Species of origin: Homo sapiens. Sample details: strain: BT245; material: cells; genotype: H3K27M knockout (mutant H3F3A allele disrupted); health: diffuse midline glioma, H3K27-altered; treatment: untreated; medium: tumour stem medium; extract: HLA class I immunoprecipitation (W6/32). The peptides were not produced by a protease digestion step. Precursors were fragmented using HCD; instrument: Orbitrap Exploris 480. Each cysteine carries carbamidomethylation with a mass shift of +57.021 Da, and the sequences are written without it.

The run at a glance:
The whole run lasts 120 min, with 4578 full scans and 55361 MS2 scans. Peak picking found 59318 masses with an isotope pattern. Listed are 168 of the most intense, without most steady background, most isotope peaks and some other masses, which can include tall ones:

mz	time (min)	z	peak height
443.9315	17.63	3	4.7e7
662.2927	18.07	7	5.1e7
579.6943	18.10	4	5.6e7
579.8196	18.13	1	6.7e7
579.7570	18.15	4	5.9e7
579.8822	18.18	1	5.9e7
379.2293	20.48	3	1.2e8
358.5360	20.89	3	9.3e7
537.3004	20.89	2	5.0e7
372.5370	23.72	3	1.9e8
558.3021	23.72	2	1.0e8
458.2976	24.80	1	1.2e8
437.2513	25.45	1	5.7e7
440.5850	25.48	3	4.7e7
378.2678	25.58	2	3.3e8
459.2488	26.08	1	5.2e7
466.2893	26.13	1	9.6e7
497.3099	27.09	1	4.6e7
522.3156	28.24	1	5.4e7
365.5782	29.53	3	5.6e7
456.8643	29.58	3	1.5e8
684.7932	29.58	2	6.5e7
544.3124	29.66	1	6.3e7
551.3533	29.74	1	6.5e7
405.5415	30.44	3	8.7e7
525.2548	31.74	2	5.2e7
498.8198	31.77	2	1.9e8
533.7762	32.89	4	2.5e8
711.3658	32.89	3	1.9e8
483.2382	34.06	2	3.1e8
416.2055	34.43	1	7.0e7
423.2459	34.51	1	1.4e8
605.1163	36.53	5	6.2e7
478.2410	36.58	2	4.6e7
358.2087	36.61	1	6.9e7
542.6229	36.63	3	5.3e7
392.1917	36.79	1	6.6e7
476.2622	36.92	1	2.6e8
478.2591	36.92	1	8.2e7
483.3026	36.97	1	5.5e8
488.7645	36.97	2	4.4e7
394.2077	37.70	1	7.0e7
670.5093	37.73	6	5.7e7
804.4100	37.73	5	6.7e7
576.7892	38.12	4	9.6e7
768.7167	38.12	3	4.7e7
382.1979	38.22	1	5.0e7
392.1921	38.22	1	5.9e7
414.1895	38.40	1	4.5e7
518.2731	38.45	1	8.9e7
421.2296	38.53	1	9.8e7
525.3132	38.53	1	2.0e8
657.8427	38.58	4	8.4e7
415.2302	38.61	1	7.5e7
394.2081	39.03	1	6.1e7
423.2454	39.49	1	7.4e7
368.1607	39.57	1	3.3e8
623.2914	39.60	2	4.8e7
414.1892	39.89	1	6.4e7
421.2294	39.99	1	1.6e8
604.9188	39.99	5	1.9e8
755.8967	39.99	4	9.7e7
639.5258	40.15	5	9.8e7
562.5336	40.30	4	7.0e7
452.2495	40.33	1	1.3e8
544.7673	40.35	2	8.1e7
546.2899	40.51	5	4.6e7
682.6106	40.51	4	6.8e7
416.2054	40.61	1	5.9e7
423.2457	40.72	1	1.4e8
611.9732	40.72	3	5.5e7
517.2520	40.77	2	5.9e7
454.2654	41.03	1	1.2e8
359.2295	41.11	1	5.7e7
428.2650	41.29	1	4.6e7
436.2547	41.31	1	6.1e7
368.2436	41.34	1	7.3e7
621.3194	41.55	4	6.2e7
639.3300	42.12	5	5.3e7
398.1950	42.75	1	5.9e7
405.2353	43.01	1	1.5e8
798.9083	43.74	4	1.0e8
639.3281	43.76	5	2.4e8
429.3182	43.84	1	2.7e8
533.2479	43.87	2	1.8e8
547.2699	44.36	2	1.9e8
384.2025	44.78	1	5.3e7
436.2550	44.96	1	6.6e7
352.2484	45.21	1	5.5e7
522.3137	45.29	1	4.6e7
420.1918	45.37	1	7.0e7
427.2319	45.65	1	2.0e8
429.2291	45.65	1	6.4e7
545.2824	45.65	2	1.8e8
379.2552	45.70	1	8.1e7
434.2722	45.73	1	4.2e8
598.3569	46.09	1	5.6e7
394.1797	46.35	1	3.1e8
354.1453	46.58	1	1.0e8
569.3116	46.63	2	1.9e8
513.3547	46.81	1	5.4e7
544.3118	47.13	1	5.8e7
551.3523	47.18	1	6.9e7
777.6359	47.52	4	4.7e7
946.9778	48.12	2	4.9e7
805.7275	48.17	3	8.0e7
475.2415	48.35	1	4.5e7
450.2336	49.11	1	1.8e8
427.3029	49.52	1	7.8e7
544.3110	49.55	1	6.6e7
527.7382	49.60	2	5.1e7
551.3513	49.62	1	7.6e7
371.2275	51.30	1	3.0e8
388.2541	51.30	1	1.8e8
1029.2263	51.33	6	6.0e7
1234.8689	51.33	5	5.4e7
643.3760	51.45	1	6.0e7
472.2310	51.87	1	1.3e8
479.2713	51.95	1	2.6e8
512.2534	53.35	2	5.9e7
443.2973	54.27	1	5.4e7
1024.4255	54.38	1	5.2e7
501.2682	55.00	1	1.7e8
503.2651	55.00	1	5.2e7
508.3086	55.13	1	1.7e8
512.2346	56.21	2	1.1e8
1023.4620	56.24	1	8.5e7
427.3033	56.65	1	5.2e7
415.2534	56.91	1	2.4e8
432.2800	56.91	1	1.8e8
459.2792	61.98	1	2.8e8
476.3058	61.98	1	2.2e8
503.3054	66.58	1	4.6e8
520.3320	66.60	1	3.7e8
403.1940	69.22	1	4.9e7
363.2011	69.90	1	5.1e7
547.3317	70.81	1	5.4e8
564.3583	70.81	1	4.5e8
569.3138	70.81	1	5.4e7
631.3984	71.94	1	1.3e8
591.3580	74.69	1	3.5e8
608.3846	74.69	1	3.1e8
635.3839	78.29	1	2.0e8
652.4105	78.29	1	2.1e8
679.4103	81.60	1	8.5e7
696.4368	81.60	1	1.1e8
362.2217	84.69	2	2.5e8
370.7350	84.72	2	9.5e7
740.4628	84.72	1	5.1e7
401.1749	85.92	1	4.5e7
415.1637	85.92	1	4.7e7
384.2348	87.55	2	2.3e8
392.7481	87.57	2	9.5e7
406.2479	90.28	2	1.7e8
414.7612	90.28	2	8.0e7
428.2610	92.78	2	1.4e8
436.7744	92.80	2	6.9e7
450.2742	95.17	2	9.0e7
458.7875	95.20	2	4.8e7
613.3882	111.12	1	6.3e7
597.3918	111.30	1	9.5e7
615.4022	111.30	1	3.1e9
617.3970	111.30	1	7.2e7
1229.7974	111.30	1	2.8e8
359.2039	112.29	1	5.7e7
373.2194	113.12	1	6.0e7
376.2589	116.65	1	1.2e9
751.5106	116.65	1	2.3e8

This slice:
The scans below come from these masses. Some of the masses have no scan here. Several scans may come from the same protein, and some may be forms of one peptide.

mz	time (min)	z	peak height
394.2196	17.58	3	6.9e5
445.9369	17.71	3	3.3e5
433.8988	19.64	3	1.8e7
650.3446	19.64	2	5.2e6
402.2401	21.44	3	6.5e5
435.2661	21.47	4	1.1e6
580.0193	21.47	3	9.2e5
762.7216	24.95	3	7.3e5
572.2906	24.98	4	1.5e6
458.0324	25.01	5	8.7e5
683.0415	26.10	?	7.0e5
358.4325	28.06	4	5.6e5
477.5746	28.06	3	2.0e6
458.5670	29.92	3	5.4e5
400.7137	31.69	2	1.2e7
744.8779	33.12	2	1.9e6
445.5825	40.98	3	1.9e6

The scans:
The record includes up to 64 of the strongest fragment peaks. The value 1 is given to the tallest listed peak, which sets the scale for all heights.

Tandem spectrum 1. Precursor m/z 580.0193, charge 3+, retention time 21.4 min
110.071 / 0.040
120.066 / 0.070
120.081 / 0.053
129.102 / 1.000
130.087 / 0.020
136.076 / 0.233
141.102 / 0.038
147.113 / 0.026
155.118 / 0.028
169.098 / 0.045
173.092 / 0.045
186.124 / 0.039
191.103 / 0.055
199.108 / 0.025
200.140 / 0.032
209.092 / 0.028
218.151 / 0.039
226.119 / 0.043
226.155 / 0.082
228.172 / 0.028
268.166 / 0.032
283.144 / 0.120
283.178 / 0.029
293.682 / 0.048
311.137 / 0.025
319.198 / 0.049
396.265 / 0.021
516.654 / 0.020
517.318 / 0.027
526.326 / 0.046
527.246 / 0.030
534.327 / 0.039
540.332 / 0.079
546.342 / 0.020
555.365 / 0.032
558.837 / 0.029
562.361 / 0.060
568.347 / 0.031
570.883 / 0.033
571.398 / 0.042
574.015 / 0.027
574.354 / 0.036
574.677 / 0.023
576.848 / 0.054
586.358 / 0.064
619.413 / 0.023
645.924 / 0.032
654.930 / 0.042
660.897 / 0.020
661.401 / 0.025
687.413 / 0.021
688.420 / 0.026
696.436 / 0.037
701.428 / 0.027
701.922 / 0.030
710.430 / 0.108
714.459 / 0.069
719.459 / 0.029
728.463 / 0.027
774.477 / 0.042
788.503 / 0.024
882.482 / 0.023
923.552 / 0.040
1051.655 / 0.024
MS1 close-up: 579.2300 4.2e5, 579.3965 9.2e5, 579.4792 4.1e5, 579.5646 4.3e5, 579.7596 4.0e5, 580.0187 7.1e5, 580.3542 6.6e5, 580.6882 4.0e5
Annotation: y_1 at 120.066, y_2 at 191.103, y_3 at 319.198, y_6 at 586.358, y_6(2+) at 293.682, y_7 at 687.413, y_13(2+) at 714.459, b_2 at 311.137, b_7 at 923.552, b_8 at 1051.655, b_8(2+) at 526.326, b_9(2+) at 576.848, b_11(2+) at 660.897, b_12(2+) at 710.430, b_13(2+) at 774.477, y_2-H2O at 173.092, y_6-H2O at 568.347, b_8-H2O(2+) at 517.318, b_12-H2O(2+) at 701.428, b_12-NH3(2+) at 701.922, a_2 at 283.144, precursor-H2O(3+) at 574.015, int(PAV) at 268.166, int(PAVK) at 396.265, immonium F at 120.081, immonium Y at 136.076, precursor-H2O(3+) isotope at 574.354, b_11(2+) isotope at 661.401
Peptide matches:
  YFKLRSKKTPAVKAT [secure]

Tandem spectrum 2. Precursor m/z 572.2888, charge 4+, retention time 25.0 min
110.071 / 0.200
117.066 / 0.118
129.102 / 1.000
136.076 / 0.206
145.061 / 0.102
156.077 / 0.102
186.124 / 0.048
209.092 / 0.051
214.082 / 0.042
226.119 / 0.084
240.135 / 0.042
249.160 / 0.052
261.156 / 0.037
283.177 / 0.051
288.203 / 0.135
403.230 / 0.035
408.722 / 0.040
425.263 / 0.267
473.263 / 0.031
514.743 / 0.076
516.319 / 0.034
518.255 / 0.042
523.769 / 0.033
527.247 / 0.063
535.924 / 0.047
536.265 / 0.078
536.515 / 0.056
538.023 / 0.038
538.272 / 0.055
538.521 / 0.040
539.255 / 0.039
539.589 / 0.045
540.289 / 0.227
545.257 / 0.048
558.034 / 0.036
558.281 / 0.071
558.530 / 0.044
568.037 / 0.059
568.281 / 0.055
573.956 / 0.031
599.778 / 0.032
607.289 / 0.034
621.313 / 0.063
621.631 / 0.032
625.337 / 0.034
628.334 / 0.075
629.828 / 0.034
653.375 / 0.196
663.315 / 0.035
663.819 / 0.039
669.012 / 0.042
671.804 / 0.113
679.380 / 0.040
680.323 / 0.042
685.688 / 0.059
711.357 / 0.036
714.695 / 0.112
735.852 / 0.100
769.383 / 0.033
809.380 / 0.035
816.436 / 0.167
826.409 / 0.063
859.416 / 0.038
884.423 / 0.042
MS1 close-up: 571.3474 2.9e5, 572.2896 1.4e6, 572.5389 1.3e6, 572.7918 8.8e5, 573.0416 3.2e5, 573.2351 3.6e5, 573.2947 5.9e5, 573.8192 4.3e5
Annotation: y_1 at 156.077, y_3 at 425.263, y_4 at 540.289, y_5 at 653.375, y_6 at 816.436, y_6(2+) at 408.722, y_10(2+) at 629.828, y_16(3+) at 628.334, y_18(3+) at 685.688, y_19(3+) at 714.695, y_20(4+) at 558.034, b_2 at 145.061, b_11(2+) at 514.743, b_14(2+) at 671.804, b_15(2+) at 735.852, b_16(3+) at 545.257, y_10-NH3(2+) at 621.313, b_3-H2O at 214.082, a_2 at 117.066, int(APG) at 226.119, immonium H at 110.071, immonium Y at 136.076, y_20(4+) isotope at 558.281, y_20(4+) 2nd isotope at 558.530
Peptide matches:
  GSSGDKRAPGDQGEKYIDLRH [secure]

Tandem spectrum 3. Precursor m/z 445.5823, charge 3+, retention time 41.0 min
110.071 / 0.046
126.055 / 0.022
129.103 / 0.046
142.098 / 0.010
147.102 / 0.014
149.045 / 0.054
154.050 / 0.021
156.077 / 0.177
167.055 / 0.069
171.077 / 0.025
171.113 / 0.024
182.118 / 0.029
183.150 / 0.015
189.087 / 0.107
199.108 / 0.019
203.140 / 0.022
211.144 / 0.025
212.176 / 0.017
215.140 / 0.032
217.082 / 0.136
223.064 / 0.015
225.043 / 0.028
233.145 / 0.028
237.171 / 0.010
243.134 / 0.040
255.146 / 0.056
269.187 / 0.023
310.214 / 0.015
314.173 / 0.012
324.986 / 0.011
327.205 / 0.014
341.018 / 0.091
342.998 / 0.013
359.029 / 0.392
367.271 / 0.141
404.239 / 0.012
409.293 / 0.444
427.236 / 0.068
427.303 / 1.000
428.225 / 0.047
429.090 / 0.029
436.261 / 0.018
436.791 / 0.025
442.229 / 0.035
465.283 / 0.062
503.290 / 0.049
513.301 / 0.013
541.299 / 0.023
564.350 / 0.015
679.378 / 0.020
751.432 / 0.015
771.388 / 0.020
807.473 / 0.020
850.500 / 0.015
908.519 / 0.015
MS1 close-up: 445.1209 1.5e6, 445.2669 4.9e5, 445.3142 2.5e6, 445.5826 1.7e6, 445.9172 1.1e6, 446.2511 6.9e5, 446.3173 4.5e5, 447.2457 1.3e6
Annotation: y_1 at 156.077, y_2 at 255.146, y_4 at 465.283, y_4(2+) at 233.145, y_5 at 564.350, y_6 at 679.378, y_7 at 807.473, y_7(2+) at 404.239, y_8 at 908.519, y_9(2+) at 503.290, b_2 at 217.082, b_7 at 771.388, a_2 at 189.087, int(VPI) at 310.214, int(PTK) at 327.205, int(PTKD) at 442.229, int(PTKDV) at 541.299, immonium H at 110.071
Peptide matches:
  SEIPTKDVPIVH [secure]

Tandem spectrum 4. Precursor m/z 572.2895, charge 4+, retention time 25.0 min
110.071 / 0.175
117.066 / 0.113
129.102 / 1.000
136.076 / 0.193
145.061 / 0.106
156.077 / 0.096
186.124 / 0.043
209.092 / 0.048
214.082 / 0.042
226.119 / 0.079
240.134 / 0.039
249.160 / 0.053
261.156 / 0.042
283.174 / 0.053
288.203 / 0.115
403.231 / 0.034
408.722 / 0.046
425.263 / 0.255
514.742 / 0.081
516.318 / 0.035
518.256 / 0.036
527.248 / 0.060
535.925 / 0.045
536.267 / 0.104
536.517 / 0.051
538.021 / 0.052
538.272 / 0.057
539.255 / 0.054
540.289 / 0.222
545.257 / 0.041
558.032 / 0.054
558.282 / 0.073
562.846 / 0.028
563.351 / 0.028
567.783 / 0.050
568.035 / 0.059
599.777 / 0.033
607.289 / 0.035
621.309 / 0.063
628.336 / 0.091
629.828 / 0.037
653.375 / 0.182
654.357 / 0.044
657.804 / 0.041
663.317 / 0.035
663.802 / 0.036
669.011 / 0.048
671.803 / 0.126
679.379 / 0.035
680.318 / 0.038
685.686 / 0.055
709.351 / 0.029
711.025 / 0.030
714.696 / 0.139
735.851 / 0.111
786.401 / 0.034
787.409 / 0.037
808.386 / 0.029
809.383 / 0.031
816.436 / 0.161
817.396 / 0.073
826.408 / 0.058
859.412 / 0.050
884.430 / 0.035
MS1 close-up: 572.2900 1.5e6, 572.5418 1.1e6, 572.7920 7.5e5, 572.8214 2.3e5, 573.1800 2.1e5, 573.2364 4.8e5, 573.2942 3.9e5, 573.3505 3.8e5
The same precursor as scan 2 and at about the same time. Recurring here: that scan's y_5, y_6, y_6(2+), y_10(2+), y_16(3+), y_18(3+), y_19(3+) and y_20(4+).
Annotation: y_1 at 156.077, y_3 at 425.263, y_4 at 540.289, y_5 at 653.375, y_6 at 816.436, y_6(2+) at 408.722, y_10(2+) at 629.828, y_16(3+) at 628.336, y_18(3+) at 685.686, y_19(3+) at 714.696, y_20(4+) at 558.032, b_2 at 145.061, b_11(2+) at 514.742, b_14(2+) at 671.803, b_15(2+) at 735.851, b_16(3+) at 545.257, b_20(3+) at 711.025, b_3-H2O at 214.082, b_16-H2O(2+) at 808.386, a_2 at 117.066, precursor-H2O(4+) at 567.783, precursor-NH3(4+) at 568.035, int(APG) at 226.119, immonium H at 110.071, immonium Y at 136.076, y_20(4+) isotope at 558.282
Peptide matches:
  GSSGDKRAPGDQGEKYIDLRH [secure]

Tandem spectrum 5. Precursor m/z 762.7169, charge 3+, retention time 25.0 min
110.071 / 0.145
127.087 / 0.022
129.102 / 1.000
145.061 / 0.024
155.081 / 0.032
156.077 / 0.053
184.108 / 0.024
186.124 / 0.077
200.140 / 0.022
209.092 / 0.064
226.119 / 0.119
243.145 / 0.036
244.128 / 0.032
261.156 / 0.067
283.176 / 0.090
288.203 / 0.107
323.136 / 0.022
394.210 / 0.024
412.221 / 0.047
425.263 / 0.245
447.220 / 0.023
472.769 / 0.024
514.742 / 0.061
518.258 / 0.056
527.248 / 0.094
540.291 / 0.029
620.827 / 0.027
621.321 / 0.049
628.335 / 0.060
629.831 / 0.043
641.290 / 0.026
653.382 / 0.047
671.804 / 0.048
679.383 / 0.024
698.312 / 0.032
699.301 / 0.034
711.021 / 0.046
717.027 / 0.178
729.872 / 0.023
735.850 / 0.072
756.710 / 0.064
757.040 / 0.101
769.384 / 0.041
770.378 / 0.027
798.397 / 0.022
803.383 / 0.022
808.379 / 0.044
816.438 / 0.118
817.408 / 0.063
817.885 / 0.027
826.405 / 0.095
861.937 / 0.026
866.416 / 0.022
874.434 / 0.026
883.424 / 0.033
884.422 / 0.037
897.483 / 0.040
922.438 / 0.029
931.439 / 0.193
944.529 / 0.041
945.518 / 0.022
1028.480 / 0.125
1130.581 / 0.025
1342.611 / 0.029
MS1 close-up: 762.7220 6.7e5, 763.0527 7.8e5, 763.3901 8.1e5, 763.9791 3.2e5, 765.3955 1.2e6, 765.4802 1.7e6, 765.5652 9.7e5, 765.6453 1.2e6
The same neutral mass as scan 4, in a different charge state and at about the same time. Recurring here: scan 4's b_11(2+), b_14(2+), b_15(2+), y_1, y_3, y_4, y_6 and y_10(2+).
Annotation: y_1 at 156.077, y_3 at 425.263, y_4 at 540.291, y_6 at 816.438, y_7 at 944.529, y_7(2+) at 472.769, y_10(2+) at 629.831, b_2 at 145.061, b_11 at 1028.480, b_11(2+) at 514.742, b_14 at 1342.611, b_14(2+) at 671.804, b_15(2+) at 735.850, b_18(2+) at 931.439, y_10-H2O(2+) at 620.827, y_10-NH3(2+) at 621.321, b_16-H2O(2+) at 808.379, b_18-H2O(2+) at 922.438, precursor-H2O(3+) at 756.710, precursor-NH3(3+) at 757.040, int(APG) at 226.119, immonium H at 110.071
Peptide matches:
  GSSGDKRAPGDQGEKYIDLRH [probable]

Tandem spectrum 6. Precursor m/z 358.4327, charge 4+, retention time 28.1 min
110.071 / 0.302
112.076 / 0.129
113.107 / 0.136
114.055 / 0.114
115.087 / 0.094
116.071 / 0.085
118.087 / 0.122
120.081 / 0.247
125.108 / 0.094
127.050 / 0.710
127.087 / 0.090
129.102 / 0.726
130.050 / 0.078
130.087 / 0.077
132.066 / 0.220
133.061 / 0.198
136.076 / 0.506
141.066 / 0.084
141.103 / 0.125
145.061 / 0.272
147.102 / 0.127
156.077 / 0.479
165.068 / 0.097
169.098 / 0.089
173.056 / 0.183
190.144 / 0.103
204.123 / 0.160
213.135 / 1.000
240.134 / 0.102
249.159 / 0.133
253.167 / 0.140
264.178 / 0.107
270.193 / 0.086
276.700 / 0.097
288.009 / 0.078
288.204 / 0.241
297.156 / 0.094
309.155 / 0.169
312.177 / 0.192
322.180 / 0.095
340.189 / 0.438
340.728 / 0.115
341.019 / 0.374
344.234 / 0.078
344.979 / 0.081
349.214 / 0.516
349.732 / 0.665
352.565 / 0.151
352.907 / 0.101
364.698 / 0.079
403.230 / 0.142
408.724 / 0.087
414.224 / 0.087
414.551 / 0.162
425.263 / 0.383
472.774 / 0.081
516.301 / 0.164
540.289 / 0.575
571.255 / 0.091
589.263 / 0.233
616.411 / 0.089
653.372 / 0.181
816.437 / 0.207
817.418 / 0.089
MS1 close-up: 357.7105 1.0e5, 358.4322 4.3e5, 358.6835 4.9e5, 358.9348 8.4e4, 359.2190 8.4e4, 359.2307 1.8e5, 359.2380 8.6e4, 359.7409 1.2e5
Compared with scan 2, this peptide measures about 855.42 Da lighter. The peaks in common include that scan's y_1, y_3, y_4, y_5, y_6 and y_6(2+).
Annotation: y_1 at 156.077, y_2 at 312.177, y_3 at 425.263, y_3(2+) at 213.135, y_4 at 540.289, y_5 at 653.372, y_6 at 816.437, y_6(2+) at 408.724, y_7(2+) at 472.774, b_2 at 173.056, a_2 at 145.061, immonium H at 110.071, immonium Y at 136.076
Peptide matches:
  GDQGEKYIDLRH [secure]

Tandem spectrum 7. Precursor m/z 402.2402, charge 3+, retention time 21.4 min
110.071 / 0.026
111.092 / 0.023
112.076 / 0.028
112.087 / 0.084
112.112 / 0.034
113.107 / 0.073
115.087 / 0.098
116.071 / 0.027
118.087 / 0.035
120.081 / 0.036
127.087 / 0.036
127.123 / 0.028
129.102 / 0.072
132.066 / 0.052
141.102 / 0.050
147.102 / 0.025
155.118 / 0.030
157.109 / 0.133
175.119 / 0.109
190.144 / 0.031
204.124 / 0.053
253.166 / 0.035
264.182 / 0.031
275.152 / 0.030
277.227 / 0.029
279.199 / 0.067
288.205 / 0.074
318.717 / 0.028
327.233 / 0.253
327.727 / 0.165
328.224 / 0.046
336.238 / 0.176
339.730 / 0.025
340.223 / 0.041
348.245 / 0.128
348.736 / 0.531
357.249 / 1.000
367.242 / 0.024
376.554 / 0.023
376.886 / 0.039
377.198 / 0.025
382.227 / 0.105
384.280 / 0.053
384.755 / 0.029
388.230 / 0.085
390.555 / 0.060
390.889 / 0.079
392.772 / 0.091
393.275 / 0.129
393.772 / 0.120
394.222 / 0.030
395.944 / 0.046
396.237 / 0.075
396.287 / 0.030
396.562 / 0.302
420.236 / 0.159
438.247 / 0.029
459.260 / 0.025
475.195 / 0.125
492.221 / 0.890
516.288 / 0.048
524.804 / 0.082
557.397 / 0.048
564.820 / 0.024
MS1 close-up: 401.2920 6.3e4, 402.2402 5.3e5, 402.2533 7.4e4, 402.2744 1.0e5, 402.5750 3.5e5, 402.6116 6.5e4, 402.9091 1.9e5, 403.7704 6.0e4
Annotation: y_1 at 175.119, y_2 at 288.205, y_5(2+) at 357.249, y_8(2+) at 524.804, b_3 at 377.198, b_4 at 492.221, b_7(2+) at 459.260, y_1-H2O at 157.109, y_5-NH3(2+) at 348.736, y_8-NH3(2+) at 516.288, b_4-NH3 at 475.195, precursor-H2O(3+) at 396.237, precursor-NH3(3+) at 396.562, immonium R-NH3 at 112.087
Peptide matches:
  RYGDIRRLR [secure]

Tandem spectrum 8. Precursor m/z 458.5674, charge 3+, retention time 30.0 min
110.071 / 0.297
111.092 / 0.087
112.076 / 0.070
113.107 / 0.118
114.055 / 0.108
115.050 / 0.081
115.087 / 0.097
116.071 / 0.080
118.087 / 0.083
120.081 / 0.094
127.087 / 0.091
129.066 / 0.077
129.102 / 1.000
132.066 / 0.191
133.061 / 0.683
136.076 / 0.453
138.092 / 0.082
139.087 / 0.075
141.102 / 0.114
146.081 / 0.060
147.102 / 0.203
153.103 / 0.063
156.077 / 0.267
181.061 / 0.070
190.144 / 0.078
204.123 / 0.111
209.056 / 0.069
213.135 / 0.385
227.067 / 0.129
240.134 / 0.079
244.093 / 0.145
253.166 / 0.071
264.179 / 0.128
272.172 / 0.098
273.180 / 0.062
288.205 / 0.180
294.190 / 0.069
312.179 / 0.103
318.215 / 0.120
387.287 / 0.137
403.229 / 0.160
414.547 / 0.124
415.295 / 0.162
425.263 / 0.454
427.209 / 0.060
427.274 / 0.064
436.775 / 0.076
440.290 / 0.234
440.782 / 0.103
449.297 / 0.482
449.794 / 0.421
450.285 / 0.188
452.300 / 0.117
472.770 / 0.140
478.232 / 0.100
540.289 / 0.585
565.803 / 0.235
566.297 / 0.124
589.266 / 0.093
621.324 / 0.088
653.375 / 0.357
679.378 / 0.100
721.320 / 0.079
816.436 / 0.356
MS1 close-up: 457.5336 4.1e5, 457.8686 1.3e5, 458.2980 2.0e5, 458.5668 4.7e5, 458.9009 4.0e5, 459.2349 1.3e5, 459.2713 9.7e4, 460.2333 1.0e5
Relative to scan 6, the neutral mass is about 57.02 Da lighter. Shared peaks include that scan's y_1, y_2, y_3, y_3(2+), y_4, y_5, y_6 and y_7(2+).
Annotation: y_1 at 156.077, y_2 at 312.179, y_3 at 425.263, y_3(2+) at 213.135, y_4 at 540.289, y_5 at 653.375, y_6 at 816.436, y_7(2+) at 472.770, y_9(2+) at 565.803, b_2 at 244.093, b_6 at 721.320, y_10-NH3(2+) at 621.324, b_2-NH3 at 227.067, int(GEKY) at 478.232, immonium H at 110.071, immonium Y at 136.076
Peptide matches:
  DQGEKYIDLRH [secure]

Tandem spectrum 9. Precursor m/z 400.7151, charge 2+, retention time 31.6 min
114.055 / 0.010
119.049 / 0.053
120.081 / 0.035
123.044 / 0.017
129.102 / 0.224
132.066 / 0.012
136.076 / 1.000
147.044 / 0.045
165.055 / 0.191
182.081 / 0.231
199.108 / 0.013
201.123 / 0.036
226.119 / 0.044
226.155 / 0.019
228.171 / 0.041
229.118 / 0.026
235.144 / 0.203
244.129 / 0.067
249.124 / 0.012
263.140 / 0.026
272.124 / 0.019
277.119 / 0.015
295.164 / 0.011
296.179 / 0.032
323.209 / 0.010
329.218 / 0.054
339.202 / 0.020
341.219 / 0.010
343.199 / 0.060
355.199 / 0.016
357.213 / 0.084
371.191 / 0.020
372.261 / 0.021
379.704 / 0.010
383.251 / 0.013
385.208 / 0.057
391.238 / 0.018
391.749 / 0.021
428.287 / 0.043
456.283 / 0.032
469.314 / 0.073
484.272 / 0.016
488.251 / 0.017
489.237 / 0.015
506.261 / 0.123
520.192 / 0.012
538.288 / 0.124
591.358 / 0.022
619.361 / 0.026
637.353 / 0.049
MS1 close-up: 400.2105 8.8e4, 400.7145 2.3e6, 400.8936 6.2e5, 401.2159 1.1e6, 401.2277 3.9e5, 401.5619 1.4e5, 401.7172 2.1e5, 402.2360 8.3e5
Annotation: -
Peptide matches: no reliable match

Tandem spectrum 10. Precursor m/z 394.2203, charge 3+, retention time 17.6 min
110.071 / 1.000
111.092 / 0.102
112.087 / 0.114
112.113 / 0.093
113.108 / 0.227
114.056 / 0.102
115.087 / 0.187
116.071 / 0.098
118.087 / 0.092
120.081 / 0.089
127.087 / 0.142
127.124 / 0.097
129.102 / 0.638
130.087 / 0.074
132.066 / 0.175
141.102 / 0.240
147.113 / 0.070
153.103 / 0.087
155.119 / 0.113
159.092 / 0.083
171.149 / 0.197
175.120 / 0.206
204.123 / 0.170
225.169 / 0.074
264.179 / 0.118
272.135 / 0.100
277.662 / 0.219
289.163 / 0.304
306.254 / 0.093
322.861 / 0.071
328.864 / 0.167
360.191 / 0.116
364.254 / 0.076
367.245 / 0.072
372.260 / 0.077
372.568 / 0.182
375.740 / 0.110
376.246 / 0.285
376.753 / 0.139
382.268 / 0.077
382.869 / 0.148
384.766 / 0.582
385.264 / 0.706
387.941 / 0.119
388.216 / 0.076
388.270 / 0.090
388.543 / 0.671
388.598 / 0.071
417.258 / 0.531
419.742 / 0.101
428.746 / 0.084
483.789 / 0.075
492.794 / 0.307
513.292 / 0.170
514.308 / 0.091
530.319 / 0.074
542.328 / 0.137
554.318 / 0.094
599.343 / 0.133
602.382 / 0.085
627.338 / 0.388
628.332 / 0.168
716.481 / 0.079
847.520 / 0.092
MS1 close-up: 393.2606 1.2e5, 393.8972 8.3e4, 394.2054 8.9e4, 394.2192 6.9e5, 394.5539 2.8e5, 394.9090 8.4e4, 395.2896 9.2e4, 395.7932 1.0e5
Annotation: y_1 at 175.120, y_2 at 289.163, y_3 at 417.258, y_4 at 554.318, y_4(2+) at 277.662, b_4 at 513.292, b_5 at 627.338, y_2-NH3 at 272.135, b_2-NH3(2+) at 127.087, a_5 at 599.343, precursor-H2O(3+) at 388.216, precursor-NH3(3+) at 388.543, immonium H at 110.071, immonium R-NH3 at 112.087, immonium W at 159.092
Peptide matches:
  RLWGNHKNR [secure]

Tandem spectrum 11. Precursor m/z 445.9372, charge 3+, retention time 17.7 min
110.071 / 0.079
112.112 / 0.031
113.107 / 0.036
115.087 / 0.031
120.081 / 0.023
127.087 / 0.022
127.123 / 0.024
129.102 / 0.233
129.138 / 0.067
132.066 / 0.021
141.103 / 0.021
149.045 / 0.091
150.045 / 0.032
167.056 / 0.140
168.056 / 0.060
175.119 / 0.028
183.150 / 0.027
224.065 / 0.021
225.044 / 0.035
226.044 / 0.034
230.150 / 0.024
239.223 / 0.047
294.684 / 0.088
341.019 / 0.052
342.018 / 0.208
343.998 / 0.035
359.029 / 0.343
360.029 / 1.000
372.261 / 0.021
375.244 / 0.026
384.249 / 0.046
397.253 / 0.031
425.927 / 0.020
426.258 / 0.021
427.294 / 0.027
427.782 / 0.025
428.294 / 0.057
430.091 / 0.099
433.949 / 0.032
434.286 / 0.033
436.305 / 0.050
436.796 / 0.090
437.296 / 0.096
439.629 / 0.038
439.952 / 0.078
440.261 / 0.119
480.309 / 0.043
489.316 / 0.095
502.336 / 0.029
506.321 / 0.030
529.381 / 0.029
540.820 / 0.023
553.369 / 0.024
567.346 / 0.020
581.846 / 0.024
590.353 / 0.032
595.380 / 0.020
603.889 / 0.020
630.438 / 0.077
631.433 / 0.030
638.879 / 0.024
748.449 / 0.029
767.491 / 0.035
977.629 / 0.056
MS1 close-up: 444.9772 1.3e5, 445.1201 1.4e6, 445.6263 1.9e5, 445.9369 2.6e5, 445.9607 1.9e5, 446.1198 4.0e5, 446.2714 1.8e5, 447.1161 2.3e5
Annotation: y_1 at 175.119, y_4(2+) at 294.684, y_8(2+) at 540.820, y_9(2+) at 590.353, b_4 at 506.321, b_6 at 748.449, y_9-NH3(2+) at 581.846, b_2-NH3(2+) at 120.081, precursor-NH3(3+) at 440.261, immonium H at 110.071
Peptide matches:
  RVLHLEKRER [probable]

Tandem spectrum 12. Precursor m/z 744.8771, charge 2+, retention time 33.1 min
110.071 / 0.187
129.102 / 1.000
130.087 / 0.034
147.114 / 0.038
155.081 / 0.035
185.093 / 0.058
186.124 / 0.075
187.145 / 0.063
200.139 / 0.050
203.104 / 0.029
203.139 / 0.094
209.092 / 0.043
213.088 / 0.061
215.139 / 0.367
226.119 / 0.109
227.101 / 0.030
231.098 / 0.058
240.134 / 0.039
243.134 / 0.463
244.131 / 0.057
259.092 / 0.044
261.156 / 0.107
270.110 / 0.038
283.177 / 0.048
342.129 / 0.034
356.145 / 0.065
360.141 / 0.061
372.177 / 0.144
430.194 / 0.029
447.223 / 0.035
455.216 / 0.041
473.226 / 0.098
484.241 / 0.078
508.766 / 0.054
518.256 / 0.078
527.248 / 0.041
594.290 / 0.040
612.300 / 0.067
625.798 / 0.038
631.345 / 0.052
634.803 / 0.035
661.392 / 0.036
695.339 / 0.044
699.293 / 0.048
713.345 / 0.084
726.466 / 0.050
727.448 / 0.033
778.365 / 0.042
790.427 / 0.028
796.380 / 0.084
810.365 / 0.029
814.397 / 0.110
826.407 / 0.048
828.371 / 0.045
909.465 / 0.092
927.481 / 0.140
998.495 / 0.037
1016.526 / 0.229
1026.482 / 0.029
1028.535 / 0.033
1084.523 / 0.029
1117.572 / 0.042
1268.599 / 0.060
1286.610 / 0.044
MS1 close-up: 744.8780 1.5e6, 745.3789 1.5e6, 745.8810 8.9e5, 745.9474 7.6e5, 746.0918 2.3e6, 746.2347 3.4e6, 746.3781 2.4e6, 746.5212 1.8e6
Annotation: y_2 at 203.139, y_6 at 661.392, y_7 at 790.427, y_9 at 1016.526, y_9(2+) at 508.766, y_10 at 1117.572, b_2 at 243.134, b_3 at 372.177, b_4 at 473.226, b_7 at 828.371, b_9 at 1084.523, b_11 at 1286.610, b_4-H2O at 455.216, b_7-H2O at 810.365, b_11-H2O at 1268.599, b_11-H2O(2+) at 634.803, a_2 at 215.139, int(EET-H2O) at 342.129, int(PEE) at 356.145, int(EET) at 360.141, int(PEEK) at 484.241, int(PEEKQ) at 612.300, int(PEEKQT) at 713.345
Peptide matches:
  LEETPEEKQTTIA [secure]

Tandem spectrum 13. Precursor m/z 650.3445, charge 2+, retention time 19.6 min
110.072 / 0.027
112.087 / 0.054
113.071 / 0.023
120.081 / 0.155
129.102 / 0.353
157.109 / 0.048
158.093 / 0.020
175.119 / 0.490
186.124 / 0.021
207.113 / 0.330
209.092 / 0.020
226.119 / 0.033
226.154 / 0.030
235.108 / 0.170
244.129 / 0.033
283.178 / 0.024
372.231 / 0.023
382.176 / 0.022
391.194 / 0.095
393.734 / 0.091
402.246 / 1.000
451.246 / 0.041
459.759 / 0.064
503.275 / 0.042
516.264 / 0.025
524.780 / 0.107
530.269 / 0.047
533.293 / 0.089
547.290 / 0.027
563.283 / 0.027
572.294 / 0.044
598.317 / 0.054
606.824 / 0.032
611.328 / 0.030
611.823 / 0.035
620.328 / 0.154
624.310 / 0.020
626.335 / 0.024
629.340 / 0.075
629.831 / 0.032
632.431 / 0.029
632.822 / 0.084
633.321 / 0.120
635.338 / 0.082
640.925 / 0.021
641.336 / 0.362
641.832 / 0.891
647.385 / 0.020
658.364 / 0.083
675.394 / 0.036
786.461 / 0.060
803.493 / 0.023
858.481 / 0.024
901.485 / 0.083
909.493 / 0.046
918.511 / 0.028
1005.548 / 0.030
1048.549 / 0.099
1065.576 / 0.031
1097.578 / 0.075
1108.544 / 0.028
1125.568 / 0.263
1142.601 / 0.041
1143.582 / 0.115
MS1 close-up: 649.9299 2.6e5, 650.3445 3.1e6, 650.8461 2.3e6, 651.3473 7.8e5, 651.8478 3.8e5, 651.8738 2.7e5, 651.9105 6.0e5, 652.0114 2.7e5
Annotation: y_1 at 175.119, y_3 at 391.194, y_4 at 547.290, y_5 at 675.394, y_6(2+) at 402.246, y_7 at 918.511, y_7(2+) at 459.759, y_8 at 1065.576, y_8(2+) at 533.293, y_9(2+) at 606.824, b_2 at 235.108, b_3 at 382.176, b_7 at 909.493, b_9 at 1125.568, b_9(2+) at 563.283, y_1-H2O at 157.109, y_1-NH3 at 158.093, y_4-NH3 at 530.269, y_5-NH3 at 658.364, y_6-NH3 at 786.461, y_6-NH3(2+) at 393.734, y_7-NH3 at 901.485, y_7-NH3(2+) at 451.246, y_8-NH3 at 1048.549, y_8-NH3(2+) at 524.780, y_9-NH3(2+) at 598.317, b_9-NH3 at 1108.544, a_2 at 207.113, a_9 at 1097.578, precursor-H2O(2+) at 641.336, precursor-NH3(2+) at 641.832, int(DK) at 244.129, immonium R-NH3 at 112.087, immonium F at 120.081
Peptide matches:
  SFFDKKRSER [secure]

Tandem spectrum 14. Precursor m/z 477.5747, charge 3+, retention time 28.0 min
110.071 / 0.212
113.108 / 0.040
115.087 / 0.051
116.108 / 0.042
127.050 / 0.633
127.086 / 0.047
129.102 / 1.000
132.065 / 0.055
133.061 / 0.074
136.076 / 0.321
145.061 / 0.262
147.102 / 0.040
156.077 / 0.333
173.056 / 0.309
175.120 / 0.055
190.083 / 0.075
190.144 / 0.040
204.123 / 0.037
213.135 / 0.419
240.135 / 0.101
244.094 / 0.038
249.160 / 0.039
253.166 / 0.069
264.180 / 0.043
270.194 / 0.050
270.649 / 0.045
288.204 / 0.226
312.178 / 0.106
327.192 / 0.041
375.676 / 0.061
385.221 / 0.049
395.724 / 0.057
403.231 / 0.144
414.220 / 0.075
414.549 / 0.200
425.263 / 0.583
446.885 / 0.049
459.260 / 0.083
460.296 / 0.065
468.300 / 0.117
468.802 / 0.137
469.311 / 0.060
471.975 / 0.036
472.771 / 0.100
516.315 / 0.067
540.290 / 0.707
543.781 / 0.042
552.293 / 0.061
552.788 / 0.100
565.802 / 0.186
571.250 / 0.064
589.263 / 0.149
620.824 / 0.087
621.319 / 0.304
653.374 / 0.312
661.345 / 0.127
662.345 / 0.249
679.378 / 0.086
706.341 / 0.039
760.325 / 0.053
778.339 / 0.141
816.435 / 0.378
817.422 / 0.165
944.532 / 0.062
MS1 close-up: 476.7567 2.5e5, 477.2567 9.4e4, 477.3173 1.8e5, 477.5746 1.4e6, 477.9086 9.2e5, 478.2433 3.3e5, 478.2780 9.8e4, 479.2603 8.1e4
Same neutral mass as scan 6, in a different charge state and at about the same time. The peaks in common include that scan's y_1, y_2, y_3, y_3(2+), y_4, y_5, y_6 and y_7(2+).
Annotation: y_1 at 156.077, y_2 at 312.178, y_3 at 425.263, y_3(2+) at 213.135, y_4 at 540.290, y_4(2+) at 270.649, y_5 at 653.374, y_5(2+) at 327.192, y_6 at 816.435, y_7 at 944.532, y_7(2+) at 472.771, y_9(2+) at 565.802, b_2 at 173.056, b_7 at 778.339, y_10-H2O(2+) at 620.824, y_10-NH3(2+) at 621.319, b_7-H2O at 760.325, a_2 at 145.061, int(DQ) at 244.094, int(LR) at 270.194, int(DLR) at 385.221, immonium H at 110.071, immonium Y at 136.076
Peptide matches:
  GDQGEKYIDLRH [secure]

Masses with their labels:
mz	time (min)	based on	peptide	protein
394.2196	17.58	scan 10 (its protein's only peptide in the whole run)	RLWGNHKNR	ETV6 (or a close relative) (rests on one peptide)
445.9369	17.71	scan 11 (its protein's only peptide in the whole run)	RVLHLEKRER	ESYT2 (rests on one peptide)
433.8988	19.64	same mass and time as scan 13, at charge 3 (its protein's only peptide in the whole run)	SFFDKKRSER	POLK (rests on one peptide)
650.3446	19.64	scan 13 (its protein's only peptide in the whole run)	SFFDKKRSER	POLK (rests on one peptide)
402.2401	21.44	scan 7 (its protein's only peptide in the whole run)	RYGDIRRLR	SNRNP35 (rests on one peptide)
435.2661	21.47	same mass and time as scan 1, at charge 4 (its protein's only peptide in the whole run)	YFKLRSKKTPAVKAT	ATP5MK (rests on one peptide)
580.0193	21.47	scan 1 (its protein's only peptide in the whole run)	YFKLRSKKTPAVKAT	ATP5MK (rests on one peptide)
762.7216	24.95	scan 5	GSSGDKRAPGDQGEKYIDLRH	MCAM
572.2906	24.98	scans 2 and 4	GSSGDKRAPGDQGEKYIDLRH	MCAM
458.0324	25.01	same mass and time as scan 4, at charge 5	GSSGDKRAPGDQGEKYIDLRH	MCAM
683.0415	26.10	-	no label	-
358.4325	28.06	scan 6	GDQGEKYIDLRH	MCAM
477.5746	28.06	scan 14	GDQGEKYIDLRH	MCAM
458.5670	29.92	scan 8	DQGEKYIDLRH	MCAM
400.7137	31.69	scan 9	no label	-
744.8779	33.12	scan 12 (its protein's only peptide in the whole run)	LEETPEEKQTTIA	PAFAH1B2 (rests on one peptide)
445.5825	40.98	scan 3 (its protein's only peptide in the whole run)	SEIPTKDVPIVH	EPB41 (rests on one peptide)

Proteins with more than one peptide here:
- Scans 2, 4, 5, 6, 8 and 14: 3 peptides of Cell surface glycoprotein MUC18 (MCAM, P43121). These scans cover residues 626-646 of its 646 residues.